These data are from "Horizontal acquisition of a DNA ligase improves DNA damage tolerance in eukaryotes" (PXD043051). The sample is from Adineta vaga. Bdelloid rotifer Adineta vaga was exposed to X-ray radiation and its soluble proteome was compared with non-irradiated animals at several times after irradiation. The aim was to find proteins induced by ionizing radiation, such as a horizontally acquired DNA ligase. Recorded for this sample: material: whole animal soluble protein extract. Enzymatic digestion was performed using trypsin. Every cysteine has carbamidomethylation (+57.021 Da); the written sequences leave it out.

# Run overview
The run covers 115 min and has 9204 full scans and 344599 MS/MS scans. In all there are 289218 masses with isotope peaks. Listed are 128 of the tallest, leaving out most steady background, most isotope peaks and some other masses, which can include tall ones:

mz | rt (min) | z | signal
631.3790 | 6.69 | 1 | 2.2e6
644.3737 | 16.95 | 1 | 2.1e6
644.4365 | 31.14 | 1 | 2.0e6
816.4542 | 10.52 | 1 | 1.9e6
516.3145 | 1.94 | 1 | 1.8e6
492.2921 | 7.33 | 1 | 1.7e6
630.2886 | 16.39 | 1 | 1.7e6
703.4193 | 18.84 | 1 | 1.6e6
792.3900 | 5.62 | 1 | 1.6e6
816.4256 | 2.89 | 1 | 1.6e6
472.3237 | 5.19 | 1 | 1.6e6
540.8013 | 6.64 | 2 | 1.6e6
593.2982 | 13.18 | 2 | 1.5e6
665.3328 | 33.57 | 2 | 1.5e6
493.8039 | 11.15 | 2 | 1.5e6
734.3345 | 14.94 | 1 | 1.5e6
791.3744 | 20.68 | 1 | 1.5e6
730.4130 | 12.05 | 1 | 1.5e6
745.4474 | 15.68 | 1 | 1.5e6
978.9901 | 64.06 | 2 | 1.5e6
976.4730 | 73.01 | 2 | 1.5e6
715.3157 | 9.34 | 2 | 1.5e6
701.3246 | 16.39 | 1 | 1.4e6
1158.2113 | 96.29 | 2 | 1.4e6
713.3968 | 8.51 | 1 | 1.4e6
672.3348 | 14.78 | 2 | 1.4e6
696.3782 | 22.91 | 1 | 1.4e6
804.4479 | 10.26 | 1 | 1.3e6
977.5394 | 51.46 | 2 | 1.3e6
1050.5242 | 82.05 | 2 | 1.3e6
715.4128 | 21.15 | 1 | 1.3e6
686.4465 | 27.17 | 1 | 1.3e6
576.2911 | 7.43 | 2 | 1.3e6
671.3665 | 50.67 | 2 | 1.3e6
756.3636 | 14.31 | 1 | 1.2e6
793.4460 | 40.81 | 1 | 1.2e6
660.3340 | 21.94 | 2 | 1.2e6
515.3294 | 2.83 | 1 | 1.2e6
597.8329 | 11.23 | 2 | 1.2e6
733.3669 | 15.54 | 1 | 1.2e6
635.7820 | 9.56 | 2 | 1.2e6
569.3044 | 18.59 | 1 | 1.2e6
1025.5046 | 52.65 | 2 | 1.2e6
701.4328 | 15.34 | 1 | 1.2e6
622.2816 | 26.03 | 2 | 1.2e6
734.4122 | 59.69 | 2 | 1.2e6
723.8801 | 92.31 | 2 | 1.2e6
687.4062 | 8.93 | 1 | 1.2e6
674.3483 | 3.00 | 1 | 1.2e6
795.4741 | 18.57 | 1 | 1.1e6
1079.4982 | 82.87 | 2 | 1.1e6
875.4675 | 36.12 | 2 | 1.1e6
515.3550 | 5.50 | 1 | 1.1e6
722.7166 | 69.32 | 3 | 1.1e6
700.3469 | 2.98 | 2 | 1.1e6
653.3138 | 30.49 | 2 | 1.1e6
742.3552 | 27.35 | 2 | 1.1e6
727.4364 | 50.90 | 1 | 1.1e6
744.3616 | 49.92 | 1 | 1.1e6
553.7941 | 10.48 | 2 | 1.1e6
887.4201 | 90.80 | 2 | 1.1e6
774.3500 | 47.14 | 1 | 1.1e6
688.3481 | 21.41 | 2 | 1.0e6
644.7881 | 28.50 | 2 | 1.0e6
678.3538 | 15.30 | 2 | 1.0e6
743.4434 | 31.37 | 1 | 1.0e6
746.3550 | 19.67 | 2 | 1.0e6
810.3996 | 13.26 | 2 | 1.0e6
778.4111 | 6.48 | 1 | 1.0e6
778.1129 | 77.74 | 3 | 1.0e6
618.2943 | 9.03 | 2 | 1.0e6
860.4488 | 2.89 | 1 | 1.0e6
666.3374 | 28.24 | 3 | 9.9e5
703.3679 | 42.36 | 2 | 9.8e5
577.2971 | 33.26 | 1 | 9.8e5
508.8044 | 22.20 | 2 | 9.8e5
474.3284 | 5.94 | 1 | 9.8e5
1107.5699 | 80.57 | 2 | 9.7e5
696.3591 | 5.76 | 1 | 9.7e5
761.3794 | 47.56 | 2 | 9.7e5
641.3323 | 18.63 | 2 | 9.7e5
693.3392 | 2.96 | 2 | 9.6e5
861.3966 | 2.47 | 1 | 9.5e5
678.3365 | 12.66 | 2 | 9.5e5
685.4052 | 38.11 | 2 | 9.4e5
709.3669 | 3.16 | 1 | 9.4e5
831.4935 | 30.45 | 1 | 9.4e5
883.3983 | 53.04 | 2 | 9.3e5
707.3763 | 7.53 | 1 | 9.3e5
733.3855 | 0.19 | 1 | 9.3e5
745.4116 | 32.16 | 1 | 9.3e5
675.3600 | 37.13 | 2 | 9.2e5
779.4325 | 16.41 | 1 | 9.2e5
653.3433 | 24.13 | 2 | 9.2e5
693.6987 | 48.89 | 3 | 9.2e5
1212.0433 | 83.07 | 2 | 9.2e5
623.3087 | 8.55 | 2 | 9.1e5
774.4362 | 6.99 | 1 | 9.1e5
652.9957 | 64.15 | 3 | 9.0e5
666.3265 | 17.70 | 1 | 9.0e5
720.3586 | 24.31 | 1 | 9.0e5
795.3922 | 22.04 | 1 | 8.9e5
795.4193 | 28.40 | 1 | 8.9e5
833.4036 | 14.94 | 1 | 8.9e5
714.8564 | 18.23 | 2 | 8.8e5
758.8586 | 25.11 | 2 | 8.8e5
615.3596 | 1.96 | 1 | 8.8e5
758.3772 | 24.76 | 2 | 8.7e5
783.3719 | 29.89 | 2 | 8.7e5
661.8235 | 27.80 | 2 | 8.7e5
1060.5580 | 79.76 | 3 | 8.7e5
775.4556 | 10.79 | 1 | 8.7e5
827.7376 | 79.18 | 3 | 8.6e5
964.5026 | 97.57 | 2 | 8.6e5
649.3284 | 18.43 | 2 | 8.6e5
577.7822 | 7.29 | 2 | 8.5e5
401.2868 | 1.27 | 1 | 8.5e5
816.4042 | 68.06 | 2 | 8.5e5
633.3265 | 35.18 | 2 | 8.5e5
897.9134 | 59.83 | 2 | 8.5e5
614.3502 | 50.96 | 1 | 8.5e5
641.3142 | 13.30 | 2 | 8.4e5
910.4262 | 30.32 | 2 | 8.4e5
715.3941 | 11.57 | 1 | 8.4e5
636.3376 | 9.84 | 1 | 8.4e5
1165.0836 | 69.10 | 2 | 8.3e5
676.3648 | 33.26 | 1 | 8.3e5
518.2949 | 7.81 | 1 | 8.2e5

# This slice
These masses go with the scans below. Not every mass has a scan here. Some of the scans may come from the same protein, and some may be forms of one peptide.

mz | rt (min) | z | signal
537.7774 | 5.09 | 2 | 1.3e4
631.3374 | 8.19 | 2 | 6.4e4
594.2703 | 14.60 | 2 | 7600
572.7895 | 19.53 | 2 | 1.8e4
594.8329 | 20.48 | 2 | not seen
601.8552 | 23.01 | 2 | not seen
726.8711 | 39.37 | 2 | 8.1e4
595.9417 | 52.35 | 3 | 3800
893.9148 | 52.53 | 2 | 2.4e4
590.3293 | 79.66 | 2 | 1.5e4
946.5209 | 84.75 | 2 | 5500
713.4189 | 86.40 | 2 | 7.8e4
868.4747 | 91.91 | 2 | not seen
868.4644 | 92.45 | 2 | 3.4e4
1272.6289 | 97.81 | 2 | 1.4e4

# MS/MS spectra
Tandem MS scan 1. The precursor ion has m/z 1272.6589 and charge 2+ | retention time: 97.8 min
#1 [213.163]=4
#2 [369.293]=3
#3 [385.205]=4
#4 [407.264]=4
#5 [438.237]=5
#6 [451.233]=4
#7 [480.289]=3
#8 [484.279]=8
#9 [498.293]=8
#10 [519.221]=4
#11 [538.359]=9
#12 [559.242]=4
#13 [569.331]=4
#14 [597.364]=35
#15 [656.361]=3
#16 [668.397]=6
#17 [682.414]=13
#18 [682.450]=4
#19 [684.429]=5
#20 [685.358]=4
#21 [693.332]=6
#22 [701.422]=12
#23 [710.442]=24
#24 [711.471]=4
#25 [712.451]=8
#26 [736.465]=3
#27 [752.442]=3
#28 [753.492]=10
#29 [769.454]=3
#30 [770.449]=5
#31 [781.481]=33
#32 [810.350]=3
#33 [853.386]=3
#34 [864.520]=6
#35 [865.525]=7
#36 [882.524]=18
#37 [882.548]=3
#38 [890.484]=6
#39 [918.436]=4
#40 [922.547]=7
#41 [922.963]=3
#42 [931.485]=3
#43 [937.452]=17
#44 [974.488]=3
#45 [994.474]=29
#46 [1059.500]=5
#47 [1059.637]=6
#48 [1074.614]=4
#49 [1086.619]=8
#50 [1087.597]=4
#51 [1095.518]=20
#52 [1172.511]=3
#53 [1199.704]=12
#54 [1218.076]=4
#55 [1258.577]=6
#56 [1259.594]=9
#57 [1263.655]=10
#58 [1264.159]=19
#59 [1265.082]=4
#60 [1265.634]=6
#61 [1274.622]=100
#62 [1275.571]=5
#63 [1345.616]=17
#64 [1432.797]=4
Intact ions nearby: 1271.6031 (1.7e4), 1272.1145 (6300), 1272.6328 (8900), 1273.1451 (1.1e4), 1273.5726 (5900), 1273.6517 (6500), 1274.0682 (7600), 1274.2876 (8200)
Ions assigned: {"451.233": "y3 +EFR", "693.332": "y5 +NQ", "937.452": "y7 +PF", "994.474": "y8 +G", "1095.518": "y9 +T", "1258.577": "y10 +Y", "1345.616": "y11 +S", "974.488": "y17²⁺", "213.163": "b2 +LV", "385.205": "b4 +GD", "484.279": "b5 +V", "597.364": "b6 +L", "710.442": "b7 +L", "781.481": "b8 +A", "882.524": "b9 +T", "1086.619": "b11 +GF", "1199.704": "b12 +L", "864.520": "b9-H2O", "682.450": "a7", "1263.655": "p-H2O²⁺", "1264.159": "p-NH3²⁺", "519.221": "internal FNQE"}
Call: LVGDVLLATGFLSYTGPFNQEFR 0.99

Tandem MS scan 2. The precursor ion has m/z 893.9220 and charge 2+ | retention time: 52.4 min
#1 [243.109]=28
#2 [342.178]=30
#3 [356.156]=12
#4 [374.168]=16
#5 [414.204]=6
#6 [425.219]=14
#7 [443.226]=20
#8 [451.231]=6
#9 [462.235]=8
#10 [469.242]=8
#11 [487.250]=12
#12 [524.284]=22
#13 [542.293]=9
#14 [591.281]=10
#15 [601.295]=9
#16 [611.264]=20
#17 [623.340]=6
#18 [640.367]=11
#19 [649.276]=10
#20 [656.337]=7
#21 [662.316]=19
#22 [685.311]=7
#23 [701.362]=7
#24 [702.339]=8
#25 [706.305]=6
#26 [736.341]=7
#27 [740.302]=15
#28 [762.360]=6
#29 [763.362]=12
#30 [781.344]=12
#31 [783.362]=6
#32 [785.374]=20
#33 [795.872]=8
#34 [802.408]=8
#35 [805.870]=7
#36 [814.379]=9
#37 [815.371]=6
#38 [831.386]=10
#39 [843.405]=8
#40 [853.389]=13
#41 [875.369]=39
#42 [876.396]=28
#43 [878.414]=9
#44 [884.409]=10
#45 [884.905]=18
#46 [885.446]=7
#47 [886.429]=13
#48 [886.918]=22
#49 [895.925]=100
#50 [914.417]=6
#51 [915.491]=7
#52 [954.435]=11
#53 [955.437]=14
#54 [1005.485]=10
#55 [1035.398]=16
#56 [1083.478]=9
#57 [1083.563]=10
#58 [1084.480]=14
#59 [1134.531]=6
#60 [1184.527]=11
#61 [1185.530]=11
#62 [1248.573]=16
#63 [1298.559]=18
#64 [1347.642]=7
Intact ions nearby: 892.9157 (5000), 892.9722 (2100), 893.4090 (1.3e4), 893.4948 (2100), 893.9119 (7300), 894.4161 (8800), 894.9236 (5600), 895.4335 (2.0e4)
Ions assigned: {"706.305": "y5", "785.374": "y13²⁺", "1298.559": "y10-H2O", "1248.573": "b11-H2O", "884.409": "p-H2O²⁺", "884.905": "p-NH3²⁺"}
Call: TDVGPTIQHMWDEEK selected as M+1 0.50

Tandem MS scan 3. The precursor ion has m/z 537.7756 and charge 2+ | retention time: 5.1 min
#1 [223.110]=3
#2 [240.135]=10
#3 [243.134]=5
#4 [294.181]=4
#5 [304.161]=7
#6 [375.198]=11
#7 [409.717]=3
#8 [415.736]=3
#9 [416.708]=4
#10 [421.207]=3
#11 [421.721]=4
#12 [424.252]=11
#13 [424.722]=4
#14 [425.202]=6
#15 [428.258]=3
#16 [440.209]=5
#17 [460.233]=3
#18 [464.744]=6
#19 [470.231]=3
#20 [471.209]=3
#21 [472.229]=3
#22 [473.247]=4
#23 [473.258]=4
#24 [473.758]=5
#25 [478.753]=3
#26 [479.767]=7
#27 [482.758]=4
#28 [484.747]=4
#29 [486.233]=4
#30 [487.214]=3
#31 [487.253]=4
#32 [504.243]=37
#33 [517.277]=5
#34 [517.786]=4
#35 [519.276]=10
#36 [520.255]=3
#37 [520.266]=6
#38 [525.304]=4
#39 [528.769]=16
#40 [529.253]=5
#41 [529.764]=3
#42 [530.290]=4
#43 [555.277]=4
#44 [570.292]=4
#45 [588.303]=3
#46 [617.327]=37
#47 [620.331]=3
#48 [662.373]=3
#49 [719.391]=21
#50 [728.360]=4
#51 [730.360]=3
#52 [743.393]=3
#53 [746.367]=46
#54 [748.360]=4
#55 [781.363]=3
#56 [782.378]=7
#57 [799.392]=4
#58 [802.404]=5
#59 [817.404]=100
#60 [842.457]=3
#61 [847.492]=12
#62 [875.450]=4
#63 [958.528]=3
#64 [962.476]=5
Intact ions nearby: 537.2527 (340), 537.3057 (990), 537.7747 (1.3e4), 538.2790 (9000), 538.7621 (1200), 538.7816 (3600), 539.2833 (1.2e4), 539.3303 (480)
Ions assigned: {"304.161": "y2 +ER", "375.198": "y3 +A", "504.243": "y4 +E", "617.327": "y5 +L", "746.367": "y6 +E", "817.404": "y7 +A", "473.258": "y8²⁺ +K", "486.233": "y4-H2O", "487.214": "y4-NH3", "728.360": "y6-H2O", "799.392": "y7-H2O", "464.744": "y8-NH3²⁺", "240.135": "b2-H2O", "440.209": "b4-H2O", "528.769": "p-H2O²⁺", "243.134": "internal EL", "473.758": "y8²⁺ iso1"}
Call: EKAELEAER 0.99

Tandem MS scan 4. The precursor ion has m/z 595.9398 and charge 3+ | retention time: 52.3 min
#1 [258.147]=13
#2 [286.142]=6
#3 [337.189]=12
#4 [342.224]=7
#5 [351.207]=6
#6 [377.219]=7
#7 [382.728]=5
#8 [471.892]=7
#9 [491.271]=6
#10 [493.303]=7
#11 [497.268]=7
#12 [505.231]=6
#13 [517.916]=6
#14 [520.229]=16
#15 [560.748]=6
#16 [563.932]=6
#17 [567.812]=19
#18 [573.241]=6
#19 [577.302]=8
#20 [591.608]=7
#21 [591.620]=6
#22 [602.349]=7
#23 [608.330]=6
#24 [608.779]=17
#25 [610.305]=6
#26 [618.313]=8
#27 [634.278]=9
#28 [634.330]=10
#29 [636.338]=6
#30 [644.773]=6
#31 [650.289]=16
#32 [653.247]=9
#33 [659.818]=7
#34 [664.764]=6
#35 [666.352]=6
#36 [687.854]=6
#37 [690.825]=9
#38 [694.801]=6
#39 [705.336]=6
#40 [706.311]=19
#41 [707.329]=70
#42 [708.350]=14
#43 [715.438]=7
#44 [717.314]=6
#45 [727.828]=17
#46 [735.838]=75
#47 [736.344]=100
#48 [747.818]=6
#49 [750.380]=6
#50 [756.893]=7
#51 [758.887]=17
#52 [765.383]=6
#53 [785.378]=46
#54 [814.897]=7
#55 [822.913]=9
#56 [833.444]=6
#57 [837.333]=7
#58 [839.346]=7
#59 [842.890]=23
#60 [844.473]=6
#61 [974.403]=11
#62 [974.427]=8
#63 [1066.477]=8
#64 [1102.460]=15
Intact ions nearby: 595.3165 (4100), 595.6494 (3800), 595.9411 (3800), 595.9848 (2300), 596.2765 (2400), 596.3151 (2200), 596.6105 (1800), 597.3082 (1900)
Ions assigned: {"520.229": "y4", "706.311": "y5 +W", "837.333": "y6 +M", "974.403": "y7 +H", "1102.460": "y8 +Q", "707.329": "y11²⁺ +PTI", "735.838": "y12²⁺ +G", "785.378": "y13²⁺ +V", "842.890": "y14²⁺ +D", "258.147": "y2-H2O", "650.289": "y10-NH3²⁺", "666.352": "b7-H2O", "708.350": "internal PTIQHM", "736.344": "y12²⁺ iso1"}
Call: TDVGPTIQHMWDEEK 0.99

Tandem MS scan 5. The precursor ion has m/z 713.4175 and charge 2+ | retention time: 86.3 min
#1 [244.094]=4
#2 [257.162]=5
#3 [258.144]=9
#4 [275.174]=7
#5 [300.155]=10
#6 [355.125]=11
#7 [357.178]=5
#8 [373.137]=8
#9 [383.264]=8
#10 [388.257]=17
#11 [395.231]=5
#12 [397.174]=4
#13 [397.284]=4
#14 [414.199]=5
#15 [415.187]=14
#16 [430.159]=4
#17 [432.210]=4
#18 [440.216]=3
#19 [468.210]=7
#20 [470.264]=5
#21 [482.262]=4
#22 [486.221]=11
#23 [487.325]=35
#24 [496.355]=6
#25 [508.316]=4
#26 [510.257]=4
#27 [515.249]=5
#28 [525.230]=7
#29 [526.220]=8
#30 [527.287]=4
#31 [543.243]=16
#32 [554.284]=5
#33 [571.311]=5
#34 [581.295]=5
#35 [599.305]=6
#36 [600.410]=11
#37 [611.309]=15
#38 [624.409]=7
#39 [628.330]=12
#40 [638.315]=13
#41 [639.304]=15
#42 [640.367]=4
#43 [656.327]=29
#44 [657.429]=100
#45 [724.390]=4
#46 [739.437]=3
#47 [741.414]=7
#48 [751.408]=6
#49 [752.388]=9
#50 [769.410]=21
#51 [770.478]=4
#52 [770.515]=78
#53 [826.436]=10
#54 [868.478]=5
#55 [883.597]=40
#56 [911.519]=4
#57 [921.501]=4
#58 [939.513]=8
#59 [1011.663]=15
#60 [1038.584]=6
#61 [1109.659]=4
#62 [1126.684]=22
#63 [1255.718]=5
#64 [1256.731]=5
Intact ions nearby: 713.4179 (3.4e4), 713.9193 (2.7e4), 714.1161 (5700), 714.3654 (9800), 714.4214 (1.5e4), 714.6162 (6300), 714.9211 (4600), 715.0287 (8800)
Ions assigned: {"275.174": "y2 +QK", "388.257": "y3 +I", "487.325": "y4 +V", "600.410": "y5 +I", "657.429": "y6 +G", "770.515": "y7 +L", "883.597": "y8 +L", "1011.663": "y9 +Q", "1126.684": "y10 +D", "1255.718": "y11 +E", "300.155": "b3 +GLE", "415.187": "b4 +D", "543.243": "b5 +Q", "656.327": "b6 +L", "769.410": "b7 +L", "826.436": "b8 +G", "939.513": "b9 +I", "1038.584": "b10 +V", "257.162": "y2-H2O", "258.144": "y2-NH3", "1109.659": "y10-NH3", "397.174": "b4-H2O", "525.230": "b5-H2O", "526.220": "b5-NH3", "638.315": "b6-H2O", "639.304": "b6-NH3", "751.408": "b7-H2O", "752.388": "b7-NH3", "921.501": "b9-H2O", "515.249": "a5", "628.330": "a6", "741.414": "a7", "911.519": "a9", "244.094": "internal DQ", "355.125": "internal EDQ-H2O", "357.178": "internal DQL", "373.137": "internal EDQ", "383.264": "internal LGIV", "397.284": "internal LLGI", "470.264": "internal DQLL", "486.221": "internal LEDQ", "1256.731": "y11 iso1"}
Call: GLEDQLLGIVIQK 0.99

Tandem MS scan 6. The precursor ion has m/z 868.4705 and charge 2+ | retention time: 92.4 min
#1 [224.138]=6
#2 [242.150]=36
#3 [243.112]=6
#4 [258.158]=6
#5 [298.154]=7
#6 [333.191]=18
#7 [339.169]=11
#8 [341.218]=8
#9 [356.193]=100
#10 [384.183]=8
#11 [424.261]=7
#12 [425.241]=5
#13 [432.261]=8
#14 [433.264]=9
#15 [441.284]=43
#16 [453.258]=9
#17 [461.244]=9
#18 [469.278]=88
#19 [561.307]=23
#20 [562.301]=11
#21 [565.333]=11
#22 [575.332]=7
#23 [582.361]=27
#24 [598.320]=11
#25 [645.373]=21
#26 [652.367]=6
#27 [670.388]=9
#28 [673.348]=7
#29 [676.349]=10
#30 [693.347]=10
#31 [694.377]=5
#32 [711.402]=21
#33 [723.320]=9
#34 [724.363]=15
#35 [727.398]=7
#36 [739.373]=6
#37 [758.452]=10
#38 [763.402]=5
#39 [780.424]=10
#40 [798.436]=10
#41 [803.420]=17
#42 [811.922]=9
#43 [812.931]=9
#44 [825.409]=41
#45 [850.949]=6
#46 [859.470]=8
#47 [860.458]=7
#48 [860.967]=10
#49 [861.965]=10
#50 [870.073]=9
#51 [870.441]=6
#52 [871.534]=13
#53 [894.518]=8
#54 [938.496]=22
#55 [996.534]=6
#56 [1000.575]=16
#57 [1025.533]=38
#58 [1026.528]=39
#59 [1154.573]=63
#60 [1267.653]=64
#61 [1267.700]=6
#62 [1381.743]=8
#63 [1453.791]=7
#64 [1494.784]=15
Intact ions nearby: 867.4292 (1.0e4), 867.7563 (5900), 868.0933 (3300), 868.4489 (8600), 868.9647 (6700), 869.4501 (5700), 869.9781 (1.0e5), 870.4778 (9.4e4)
Ions assigned: {"333.191": "y2 +WK", "432.261": "y3 +V", "561.307": "y4 +E", "724.363": "y5 +Y", "825.409": "y6 +T", "938.496": "y7 +L", "1025.533": "y8 +S", "1154.573": "y9 +E", "1267.653": "y10 +I", "1494.784": "y12 +NI", "811.922": "y13²⁺ +Q", "242.150": "b2 +IQ", "356.193": "b3 +N", "469.278": "b4 +I", "582.361": "b5 +I", "711.402": "b6 +E", "798.436": "b7 +S", "461.244": "y7-NH3²⁺", "739.373": "y12-NH3²⁺", "803.420": "y13-NH3²⁺", "224.138": "b2-H2O", "339.169": "b3-NH3", "565.333": "b5-NH3", "694.377": "b6-NH3", "780.424": "b7-H2O", "441.284": "a4", "859.470": "p-H2O²⁺", "341.218": "internal NII", "1026.528": "y8 iso1"}
Call: IQNIIESLTYEVWK 0.99

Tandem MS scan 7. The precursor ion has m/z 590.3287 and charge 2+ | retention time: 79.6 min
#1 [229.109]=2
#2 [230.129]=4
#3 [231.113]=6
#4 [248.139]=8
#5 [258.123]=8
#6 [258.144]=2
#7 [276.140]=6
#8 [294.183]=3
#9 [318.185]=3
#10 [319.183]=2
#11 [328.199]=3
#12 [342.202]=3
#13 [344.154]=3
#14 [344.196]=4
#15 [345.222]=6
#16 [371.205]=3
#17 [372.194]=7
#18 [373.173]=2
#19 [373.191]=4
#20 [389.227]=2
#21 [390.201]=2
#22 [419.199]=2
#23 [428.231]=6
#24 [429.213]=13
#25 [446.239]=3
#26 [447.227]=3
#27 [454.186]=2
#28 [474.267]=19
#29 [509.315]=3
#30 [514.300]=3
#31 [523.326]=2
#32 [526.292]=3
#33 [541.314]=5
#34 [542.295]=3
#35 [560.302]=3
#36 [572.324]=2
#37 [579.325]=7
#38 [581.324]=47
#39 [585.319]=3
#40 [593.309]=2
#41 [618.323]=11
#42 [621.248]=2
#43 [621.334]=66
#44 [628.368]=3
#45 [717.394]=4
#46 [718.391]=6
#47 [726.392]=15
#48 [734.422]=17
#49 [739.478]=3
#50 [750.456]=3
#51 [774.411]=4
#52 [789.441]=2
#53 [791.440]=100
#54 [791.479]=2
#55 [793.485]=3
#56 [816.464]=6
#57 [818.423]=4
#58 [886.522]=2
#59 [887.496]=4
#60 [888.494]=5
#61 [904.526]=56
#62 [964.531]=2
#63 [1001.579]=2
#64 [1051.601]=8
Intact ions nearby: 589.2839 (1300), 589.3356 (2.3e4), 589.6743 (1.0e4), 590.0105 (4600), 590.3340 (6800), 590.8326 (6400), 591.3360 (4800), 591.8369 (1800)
Ions assigned: {"345.222": "y3 +IGR", "474.267": "y4 +E", "621.334": "y5 +F", "734.422": "y6 +L", "791.440": "y7 +G", "904.526": "y8 +L", "1051.601": "y9 +F", "526.292": "y9²⁺", "446.239": "b4", "328.199": "y3-NH3", "717.394": "y6-NH3", "774.411": "y7-NH3", "886.522": "y8-H2O", "887.496": "y8-NH3", "258.123": "b2-H2O", "371.205": "b3-H2O", "372.194": "b3-NH3", "428.231": "b4-H2O", "429.213": "b4-NH3", "541.314": "b5-H2O", "542.295": "b5-NH3", "248.139": "a2", "581.324": "p-H2O²⁺", "390.201": "internal LFE", "888.494": "y8-NH3 iso1"}
Call: QFLGLFEIGR 0.99

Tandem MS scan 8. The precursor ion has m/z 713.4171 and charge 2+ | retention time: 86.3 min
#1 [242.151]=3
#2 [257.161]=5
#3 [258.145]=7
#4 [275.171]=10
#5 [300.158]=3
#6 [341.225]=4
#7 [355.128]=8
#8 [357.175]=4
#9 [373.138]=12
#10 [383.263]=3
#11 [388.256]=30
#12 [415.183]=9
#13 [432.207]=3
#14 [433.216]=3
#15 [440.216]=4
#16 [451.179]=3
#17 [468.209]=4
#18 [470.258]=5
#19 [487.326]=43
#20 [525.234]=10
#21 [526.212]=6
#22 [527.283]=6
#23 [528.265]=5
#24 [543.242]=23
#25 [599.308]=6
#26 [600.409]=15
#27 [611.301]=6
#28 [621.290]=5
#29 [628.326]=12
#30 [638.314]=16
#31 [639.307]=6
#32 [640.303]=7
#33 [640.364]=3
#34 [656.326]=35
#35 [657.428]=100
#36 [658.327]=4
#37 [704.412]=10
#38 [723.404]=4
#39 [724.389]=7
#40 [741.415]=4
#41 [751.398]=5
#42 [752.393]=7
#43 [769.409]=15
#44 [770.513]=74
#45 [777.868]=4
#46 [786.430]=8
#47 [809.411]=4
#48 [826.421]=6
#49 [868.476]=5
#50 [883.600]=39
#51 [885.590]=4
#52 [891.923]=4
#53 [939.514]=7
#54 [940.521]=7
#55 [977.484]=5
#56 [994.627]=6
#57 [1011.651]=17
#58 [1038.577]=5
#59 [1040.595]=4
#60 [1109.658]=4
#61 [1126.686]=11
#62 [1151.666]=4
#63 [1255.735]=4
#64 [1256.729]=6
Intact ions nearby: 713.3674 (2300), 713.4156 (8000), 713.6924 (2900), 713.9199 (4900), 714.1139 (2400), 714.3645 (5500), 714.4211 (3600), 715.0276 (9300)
The same precursor as scan 5 and at about the same time. Shared peaks include scan 5's y4, y5, y6, y7, y8, y9, y10 and y11.
Ions assigned: {"275.171": "y2 +QK", "388.256": "y3 +I", "487.326": "y4 +V", "600.409": "y5 +I", "657.428": "y6 +G", "770.513": "y7 +L", "883.600": "y8 +L", "1011.651": "y9 +Q", "1126.686": "y10 +D", "1255.735": "y11 +E", "300.158": "b3 +GLE", "415.183": "b4 +D", "543.242": "b5 +Q", "656.326": "b6 +L", "769.409": "b7 +L", "826.421": "b8 +G", "939.514": "b9 +I", "1038.577": "b10 +V", "1151.666": "b11 +I", "257.161": "y2-H2O", "258.145": "y2-NH3", "994.627": "y9-NH3", "1109.658": "y10-NH3", "525.234": "b5-H2O", "526.212": "b5-NH3", "638.314": "b6-H2O", "639.307": "b6-NH3", "751.398": "b7-H2O", "809.411": "b8-NH3", "741.415": "a7", "704.412": "p-H2O²⁺", "242.151": "internal QL", "355.128": "internal EDQ-H2O", "357.175": "internal DQL", "373.138": "internal EDQ", "383.263": "internal LGIV", "470.258": "internal DQLL", "940.521": "b9 iso1"}
Call: GLEDQLLGIVIQK 0.99

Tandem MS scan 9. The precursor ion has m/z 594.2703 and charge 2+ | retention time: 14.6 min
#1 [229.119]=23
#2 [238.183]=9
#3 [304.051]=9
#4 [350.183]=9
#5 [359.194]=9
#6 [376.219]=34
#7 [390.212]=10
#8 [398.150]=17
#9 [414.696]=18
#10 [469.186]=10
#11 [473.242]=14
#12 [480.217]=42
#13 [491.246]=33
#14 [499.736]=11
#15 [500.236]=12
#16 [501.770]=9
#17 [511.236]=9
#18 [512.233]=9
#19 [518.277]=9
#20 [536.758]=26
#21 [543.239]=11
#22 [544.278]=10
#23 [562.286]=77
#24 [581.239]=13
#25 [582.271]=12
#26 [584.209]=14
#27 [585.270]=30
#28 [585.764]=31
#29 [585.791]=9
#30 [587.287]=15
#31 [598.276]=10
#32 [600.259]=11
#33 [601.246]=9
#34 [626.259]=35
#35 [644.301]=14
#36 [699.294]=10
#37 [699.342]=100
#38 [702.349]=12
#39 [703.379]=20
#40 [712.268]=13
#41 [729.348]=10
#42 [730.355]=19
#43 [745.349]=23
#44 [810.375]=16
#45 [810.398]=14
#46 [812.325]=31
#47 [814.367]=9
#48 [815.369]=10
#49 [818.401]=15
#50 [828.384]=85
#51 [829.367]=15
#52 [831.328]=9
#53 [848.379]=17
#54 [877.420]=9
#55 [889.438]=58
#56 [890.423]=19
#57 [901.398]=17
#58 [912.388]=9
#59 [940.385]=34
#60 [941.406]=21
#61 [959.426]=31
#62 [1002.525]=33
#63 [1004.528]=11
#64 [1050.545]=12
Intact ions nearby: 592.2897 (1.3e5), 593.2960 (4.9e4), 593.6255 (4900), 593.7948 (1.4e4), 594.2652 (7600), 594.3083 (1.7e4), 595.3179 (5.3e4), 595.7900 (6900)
Ions assigned: {"376.219": "y3 +QTK", "491.246": "y4 +D", "562.286": "y5 +A", "699.342": "y6 +H", "828.384": "y7 +E", "414.696": "y7²⁺", "959.426": "y8 +M", "480.217": "y8²⁺", "536.758": "y9²⁺ +L", "229.119": "b2 +DL", "626.259": "b5 +MEH", "812.325": "b7 +AD", "940.385": "b8 +Q", "359.194": "y3-NH3", "544.278": "y5-H2O", "810.375": "y7-H2O", "912.388": "a8", "585.270": "p-H2O²⁺", "585.764": "p-NH3²⁺", "398.150": "internal MEH", "469.186": "internal MEHA", "511.236": "internal LMEH"}
Call: DLMEHADQTK 0.99

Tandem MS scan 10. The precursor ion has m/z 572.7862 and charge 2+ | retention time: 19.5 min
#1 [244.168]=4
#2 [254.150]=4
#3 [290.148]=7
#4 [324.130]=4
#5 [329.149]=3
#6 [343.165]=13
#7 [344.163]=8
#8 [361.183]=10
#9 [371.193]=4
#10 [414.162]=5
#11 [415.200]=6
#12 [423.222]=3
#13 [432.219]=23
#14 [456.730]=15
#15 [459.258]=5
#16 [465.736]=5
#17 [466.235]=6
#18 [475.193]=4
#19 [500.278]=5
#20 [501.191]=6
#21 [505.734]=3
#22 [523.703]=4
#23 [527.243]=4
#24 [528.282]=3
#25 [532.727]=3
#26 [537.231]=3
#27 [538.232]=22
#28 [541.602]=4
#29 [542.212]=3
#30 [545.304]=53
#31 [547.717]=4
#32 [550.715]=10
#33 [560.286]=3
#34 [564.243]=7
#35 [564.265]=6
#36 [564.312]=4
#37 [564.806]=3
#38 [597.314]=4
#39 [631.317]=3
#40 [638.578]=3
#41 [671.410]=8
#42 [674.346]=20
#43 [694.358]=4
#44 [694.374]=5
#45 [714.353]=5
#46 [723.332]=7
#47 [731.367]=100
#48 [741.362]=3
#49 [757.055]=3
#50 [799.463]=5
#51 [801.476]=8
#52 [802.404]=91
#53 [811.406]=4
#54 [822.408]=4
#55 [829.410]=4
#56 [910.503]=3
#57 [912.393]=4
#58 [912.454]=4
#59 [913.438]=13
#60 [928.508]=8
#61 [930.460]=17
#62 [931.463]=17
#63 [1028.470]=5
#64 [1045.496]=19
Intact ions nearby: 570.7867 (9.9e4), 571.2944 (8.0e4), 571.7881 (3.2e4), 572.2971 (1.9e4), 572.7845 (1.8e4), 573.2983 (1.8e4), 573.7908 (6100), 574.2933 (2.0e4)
Ions assigned: {"290.148": "y2 +DR", "361.183": "y3 +A", "432.219": "y4 +A", "545.304": "y5 +L", "674.346": "y6 +E", "731.367": "y7 +G", "802.404": "y8 +A", "930.460": "y9 +Q", "465.736": "y9²⁺", "1045.496": "y10 +D", "343.165": "b3 +VDQ", "528.282": "y5-NH3", "912.454": "y9-H2O", "913.438": "y9-NH3", "456.730": "y9-H2O²⁺", "1028.470": "y10-NH3", "564.265": "p-NH3²⁺", "371.193": "internal AGEL", "931.463": "y9 iso1"}
Call: VDQAGELAADR 0.99

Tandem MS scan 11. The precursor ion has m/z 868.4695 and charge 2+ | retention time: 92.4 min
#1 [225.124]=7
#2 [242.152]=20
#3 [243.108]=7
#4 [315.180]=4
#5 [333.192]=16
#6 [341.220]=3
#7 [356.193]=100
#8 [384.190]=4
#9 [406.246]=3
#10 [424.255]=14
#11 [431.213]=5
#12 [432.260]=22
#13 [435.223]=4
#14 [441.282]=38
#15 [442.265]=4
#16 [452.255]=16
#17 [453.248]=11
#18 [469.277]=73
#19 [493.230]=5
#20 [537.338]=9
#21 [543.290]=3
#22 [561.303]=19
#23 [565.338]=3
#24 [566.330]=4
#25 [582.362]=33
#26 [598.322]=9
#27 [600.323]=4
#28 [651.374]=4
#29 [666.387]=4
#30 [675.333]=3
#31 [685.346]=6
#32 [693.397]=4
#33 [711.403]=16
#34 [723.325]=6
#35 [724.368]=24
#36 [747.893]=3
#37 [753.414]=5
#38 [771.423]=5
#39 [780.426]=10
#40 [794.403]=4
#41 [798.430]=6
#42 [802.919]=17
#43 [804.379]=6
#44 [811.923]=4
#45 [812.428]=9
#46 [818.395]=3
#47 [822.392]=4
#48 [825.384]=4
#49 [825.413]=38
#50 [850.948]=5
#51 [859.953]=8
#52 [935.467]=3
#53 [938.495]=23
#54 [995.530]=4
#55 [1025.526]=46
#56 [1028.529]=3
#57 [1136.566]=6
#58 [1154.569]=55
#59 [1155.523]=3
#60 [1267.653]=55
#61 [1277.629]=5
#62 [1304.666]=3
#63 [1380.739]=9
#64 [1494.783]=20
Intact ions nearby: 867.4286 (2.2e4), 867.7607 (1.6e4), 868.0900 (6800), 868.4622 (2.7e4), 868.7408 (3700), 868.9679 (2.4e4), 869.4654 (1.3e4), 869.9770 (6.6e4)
The same precursor as scan 6 and at about the same time. Shared peaks include scan 6's y5, y6, y7, y8, y9, y10, y12 and y13²⁺.
Ions assigned: {"333.192": "y2 +WK", "432.260": "y3 +V", "561.303": "y4 +E", "724.368": "y5 +Y", "825.413": "y6 +T", "938.495": "y7 +L", "1025.526": "y8 +S", "1154.569": "y9 +E", "1267.653": "y10 +I", "1380.739": "y11 +I", "1494.783": "y12 +N", "747.893": "y12²⁺", "811.923": "y13²⁺ +Q", "242.152": "b2 +IQ", "356.193": "b3 +N", "469.277": "b4 +I", "582.362": "b5 +I", "711.403": "b6 +E", "798.430": "b7 +S", "1304.666": "b11", "315.180": "y2-H2O", "543.290": "y4-H2O", "1136.566": "y9-H2O", "802.919": "y13-H2O²⁺", "225.124": "b2-NH3", "452.255": "b4-NH3", "565.338": "b5-NH3", "693.397": "b6-H2O", "780.426": "b7-H2O", "995.530": "b9-NH3", "441.282": "a4", "859.953": "p-NH3²⁺", "243.108": "internal QN", "341.220": "internal NII", "431.213": "internal ESLT", "493.230": "internal TYEV"}
Call: IQNIIESLTYEVWK 0.99

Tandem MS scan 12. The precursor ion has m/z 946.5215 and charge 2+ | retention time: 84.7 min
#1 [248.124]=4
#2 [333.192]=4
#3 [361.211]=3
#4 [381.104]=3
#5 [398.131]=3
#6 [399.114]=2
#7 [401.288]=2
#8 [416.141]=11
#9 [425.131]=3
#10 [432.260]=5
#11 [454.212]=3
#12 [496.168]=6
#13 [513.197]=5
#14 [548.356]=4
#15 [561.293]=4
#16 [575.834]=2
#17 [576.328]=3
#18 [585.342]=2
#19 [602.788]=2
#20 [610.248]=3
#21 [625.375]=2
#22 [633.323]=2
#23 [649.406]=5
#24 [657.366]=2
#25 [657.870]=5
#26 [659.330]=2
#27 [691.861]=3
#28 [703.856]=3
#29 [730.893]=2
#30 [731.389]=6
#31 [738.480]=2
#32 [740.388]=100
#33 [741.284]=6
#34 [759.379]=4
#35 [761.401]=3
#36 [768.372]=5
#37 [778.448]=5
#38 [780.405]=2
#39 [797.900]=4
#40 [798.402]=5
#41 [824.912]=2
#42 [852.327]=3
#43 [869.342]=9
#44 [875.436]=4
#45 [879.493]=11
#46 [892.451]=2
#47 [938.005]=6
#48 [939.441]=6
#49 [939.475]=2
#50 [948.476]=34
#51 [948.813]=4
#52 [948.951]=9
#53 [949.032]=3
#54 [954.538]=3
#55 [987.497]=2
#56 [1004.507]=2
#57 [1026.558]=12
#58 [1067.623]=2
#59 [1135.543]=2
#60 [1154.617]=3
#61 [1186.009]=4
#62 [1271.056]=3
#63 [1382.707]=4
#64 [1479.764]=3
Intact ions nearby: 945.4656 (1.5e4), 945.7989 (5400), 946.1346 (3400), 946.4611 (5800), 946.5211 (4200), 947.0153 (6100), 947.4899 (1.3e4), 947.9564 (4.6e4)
Against scan 6, this peptide measures about 156.10 Da heavier. Shared peaks include that scan's y2, y3 and y4. Moved by the same mass: scan 6's b4 to 625.375 (b5 here), b7 to 954.538 (b8 here).
Ions assigned: {"333.192": "y2 +WK", "432.260": "y3 +V", "561.293": "y4 +E", "625.375": "b5", "954.538": "b8 +IES", "1067.623": "b9 +L", "730.893": "b12²⁺ +TYE", "575.834": "b10-H2O²⁺", "576.328": "b10-NH3²⁺", "657.366": "b11-H2O²⁺", "938.005": "p-NH3²⁺"}
Call: RIQNIIESLTYEVWK 0.90

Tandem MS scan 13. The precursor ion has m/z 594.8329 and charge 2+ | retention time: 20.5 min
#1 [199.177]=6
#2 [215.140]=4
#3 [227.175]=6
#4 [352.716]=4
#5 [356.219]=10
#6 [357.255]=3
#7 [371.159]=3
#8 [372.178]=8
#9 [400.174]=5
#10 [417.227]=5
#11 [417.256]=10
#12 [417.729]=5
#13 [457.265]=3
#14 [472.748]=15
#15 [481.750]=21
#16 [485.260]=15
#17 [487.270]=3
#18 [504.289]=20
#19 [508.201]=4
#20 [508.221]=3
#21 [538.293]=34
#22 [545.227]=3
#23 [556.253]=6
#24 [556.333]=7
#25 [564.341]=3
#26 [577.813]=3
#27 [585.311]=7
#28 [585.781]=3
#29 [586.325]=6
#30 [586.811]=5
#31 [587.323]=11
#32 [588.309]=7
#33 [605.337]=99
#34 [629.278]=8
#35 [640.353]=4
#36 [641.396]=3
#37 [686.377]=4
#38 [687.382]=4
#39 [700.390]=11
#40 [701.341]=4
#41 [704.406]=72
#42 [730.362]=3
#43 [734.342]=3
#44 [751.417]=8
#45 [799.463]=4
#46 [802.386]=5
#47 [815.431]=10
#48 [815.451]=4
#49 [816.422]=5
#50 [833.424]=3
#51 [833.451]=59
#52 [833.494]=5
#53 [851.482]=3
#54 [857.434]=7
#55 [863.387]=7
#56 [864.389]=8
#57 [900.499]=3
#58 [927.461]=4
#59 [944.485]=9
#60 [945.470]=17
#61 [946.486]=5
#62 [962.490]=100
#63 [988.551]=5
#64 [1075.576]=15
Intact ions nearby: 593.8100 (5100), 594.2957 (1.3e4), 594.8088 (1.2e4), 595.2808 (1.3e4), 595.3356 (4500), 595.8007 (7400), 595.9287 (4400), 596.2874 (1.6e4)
Ions assigned: {"417.256": "y3 +NKR", "504.289": "y4 +S", "605.337": "y5 +T", "704.406": "y6 +V", "833.451": "y7 +E", "417.227": "y7²⁺", "962.490": "y8 +E", "481.750": "y8²⁺", "1075.576": "y9 +L", "538.293": "y9²⁺", "227.175": "b2 +LL", "356.219": "b3 +E", "485.260": "b4 +E", "587.323": "y5-H2O", "588.309": "y5-NH3", "687.382": "y6-NH3", "815.431": "y7-H2O", "816.422": "y7-NH3", "944.485": "y8-H2O", "945.470": "y8-NH3", "472.748": "y8-H2O²⁺", "199.177": "a2", "457.265": "a4", "586.325": "p-NH3²⁺", "372.178": "internal LEE", "417.729": "y7²⁺ iso1"}
Call: LLEEVTSNKR 0.99

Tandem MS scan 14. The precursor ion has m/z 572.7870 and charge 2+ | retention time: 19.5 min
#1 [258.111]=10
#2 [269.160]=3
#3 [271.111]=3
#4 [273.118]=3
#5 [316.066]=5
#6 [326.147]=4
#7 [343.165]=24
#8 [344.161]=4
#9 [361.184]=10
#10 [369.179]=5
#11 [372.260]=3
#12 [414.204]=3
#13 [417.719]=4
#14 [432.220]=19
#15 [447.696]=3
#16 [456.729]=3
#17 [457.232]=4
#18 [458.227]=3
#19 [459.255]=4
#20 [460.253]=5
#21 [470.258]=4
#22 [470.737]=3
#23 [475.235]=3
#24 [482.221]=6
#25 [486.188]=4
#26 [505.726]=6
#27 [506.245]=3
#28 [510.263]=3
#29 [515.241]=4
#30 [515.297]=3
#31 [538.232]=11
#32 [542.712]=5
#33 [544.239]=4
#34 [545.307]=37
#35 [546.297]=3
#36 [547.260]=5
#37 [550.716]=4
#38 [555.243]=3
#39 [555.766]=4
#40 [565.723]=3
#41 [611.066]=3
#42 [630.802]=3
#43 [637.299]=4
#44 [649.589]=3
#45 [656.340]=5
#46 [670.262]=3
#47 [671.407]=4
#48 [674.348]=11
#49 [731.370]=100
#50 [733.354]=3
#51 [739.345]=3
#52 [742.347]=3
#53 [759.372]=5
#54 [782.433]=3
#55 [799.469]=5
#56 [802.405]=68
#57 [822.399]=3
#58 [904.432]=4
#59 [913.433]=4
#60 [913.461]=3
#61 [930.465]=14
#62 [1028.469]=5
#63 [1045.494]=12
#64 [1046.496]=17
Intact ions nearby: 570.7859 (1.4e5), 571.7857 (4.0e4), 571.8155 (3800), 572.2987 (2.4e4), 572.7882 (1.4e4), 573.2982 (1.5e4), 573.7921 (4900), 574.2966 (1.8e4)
Same precursor as scan 10 and at about the same time. Shared peaks include scan 10's y3, y4, y5, y6, y7, y8, y9 and y10.
Ions assigned: {"361.184": "y3 +ADR", "432.220": "y4 +A", "545.307": "y5 +L", "674.348": "y6 +E", "731.370": "y7 +G", "802.405": "y8 +A", "930.465": "y9 +Q", "1045.494": "y10 +D", "343.165": "b3 +VDQ", "414.204": "b4 +A", "273.118": "y2-NH3", "344.161": "y3-NH3", "656.340": "y6-H2O", "913.433": "y9-NH3", "456.729": "y9-H2O²⁺", "1028.469": "y10-NH3", "258.111": "internal AGE"}
Call: VDQAGELAADR 0.99

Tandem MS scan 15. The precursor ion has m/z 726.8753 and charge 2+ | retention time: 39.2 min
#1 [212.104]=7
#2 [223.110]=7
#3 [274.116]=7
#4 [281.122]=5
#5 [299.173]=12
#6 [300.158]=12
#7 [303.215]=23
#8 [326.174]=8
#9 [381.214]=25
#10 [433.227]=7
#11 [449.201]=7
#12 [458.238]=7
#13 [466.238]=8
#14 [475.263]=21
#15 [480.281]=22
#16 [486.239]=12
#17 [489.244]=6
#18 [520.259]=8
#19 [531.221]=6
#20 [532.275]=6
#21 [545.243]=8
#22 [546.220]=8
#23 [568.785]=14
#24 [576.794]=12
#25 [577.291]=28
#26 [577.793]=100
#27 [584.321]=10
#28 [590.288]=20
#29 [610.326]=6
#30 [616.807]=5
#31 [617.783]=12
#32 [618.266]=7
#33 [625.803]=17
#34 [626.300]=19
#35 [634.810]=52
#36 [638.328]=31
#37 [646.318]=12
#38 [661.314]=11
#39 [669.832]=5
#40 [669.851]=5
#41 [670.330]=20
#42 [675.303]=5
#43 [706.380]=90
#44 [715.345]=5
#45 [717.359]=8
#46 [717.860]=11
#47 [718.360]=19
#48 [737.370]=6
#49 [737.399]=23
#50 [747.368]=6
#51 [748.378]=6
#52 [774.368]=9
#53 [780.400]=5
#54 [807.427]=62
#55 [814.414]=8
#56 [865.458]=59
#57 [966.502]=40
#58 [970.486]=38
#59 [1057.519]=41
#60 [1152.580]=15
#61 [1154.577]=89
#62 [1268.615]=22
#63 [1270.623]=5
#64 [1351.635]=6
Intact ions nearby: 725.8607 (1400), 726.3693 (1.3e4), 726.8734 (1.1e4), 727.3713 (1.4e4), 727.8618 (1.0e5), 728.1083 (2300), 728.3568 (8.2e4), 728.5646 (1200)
Ions assigned: {"381.214": "y3 +YAK", "480.281": "y4 +V", "706.380": "y6 +PE", "807.427": "y7 +T", "970.486": "y8 +Y", "1057.519": "y9 +S", "1154.577": "y10 +P", "577.793": "y10²⁺", "1268.615": "y11 +N", "634.810": "y11²⁺", "670.330": "y12²⁺ +A", "299.173": "b3 +LAN", "646.318": "b6 +PSY", "747.368": "b7 +T", "520.259": "y9-H2O²⁺", "568.785": "y10-H2O²⁺", "625.803": "y11-H2O²⁺", "626.300": "y11-NH3²⁺", "661.314": "y12-H2O²⁺", "466.238": "b5-NH3", "717.860": "p-H2O²⁺", "718.360": "p-NH3²⁺", "212.104": "internal NP", "326.174": "internal PEV", "449.201": "internal PSYT", "675.303": "internal PSYTPE"}
Call: LANPSYTPEVYAK 0.99

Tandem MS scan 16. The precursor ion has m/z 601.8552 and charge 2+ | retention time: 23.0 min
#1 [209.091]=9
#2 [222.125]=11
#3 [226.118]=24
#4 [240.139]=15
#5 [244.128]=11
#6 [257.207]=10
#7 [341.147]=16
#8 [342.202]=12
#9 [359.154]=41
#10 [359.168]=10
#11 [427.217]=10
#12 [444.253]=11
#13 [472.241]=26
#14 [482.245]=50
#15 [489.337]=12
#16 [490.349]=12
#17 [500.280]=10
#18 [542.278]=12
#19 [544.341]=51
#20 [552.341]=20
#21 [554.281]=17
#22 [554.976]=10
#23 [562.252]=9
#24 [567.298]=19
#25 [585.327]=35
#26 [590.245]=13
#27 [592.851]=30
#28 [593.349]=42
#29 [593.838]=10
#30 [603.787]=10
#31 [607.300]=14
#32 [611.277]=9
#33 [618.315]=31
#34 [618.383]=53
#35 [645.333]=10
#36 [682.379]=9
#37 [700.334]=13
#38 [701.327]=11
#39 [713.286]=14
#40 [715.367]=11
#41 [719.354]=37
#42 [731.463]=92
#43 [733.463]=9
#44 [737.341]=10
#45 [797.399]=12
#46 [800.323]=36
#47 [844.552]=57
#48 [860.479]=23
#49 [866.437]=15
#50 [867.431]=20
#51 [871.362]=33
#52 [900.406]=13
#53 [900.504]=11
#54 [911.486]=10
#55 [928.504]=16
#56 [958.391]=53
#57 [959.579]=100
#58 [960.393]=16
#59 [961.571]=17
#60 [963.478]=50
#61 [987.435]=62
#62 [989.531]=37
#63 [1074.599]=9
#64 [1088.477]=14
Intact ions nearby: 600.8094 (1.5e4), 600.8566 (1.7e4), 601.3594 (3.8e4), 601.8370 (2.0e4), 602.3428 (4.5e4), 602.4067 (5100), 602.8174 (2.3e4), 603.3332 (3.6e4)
Ions assigned: {"489.337": "y4", "618.383": "y5 +E", "731.463": "y6 +I", "844.552": "y7 +L", "959.579": "y8 +D", "544.341": "y9²⁺ +K", "244.128": "b2 +DK", "359.154": "b3 +D", "472.241": "b4 +L", "585.327": "b5 +I", "928.504": "b8 +ETI", "226.118": "b2-H2O", "341.147": "b3-H2O", "797.399": "b7-H2O", "911.486": "b8-NH3", "900.504": "a8", "592.851": "p-H2O²⁺", "593.349": "p-NH3²⁺", "342.202": "internal DLI"}
Call: DKDLIETIKK 0.99

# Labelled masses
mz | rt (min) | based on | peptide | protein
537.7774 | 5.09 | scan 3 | EKAELEAER | AAA+ ATPase domain-containing protein (A0A814E9G4)
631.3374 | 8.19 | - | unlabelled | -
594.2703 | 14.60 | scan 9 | DLMEHADQTK | 5-demethoxyubiquinone hydroxylase, mitochondrial (A0A813PCC5)
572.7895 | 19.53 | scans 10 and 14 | VDQAGELAADR | 5-demethoxyubiquinone hydroxylase, mitochondrial (A0A813PCC5)
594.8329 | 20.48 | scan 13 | LLEEVTSNKR | AAA+ ATPase domain-containing protein (A0A814E9G4)
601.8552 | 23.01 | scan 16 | DKDLIETIKK | 5-demethoxyubiquinone hydroxylase, mitochondrial (A0A813PCC5)
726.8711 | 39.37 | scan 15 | LANPSYTPEVYAK | AAA+ ATPase domain-containing protein (A0A814E9G4)
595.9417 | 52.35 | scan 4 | TDVGPTIQHMWDEEK | 5-demethoxyubiquinone hydroxylase, mitochondrial (A0A813PCC5)
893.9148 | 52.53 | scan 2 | TDVGPTIQHMWDEEK selected as M+1 (uncertain) | 5-demethoxyubiquinone hydroxylase, mitochondrial (A0A813PCC5), if the peptide is right
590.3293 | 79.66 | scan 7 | QFLGLFEIGR | AAA+ ATPase domain-containing protein (A0A814E9G4)
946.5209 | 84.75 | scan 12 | RIQNIIESLTYEVWK | AAA+ ATPase domain-containing protein (A0A814E9G4)
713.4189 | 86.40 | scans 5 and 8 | GLEDQLLGIVIQK | AAA+ ATPase domain-containing protein (A0A814E9G4)
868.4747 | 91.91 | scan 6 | IQNIIESLTYEVWK | AAA+ ATPase domain-containing protein (A0A814E9G4)
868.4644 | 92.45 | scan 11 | IQNIIESLTYEVWK | AAA+ ATPase domain-containing protein (A0A814E9G4)
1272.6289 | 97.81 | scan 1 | LVGDVLLATGFLSYTGPFNQEFR | AAA+ ATPase domain-containing protein (A0A814E9G4)

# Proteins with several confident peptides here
- Scans 1, 3, 5, 6, 7, 8, 11, 12, 13 and 15: 8 peptides of AAA+ ATPase domain-containing protein (BJG266_LOCUS14079, A0A814E9G4, Adineta steineri). These scans cover residues 3498-3520, 3679-3691, 3703-3724, 3727-3736, 3827-3836 and 3848-3862 of its 4614 residues.
- Scans 4, 9, 10, 14 and 16: 4 peptides of 5-demethoxyubiquinone hydroxylase, mitochondrial (EDS130_LOCUS11646, A0A813PCC5, Adineta ricciae). These scans cover residues 42-52, 64-78 and 142-161 of its 205 residues. Scan 2 may belong here too.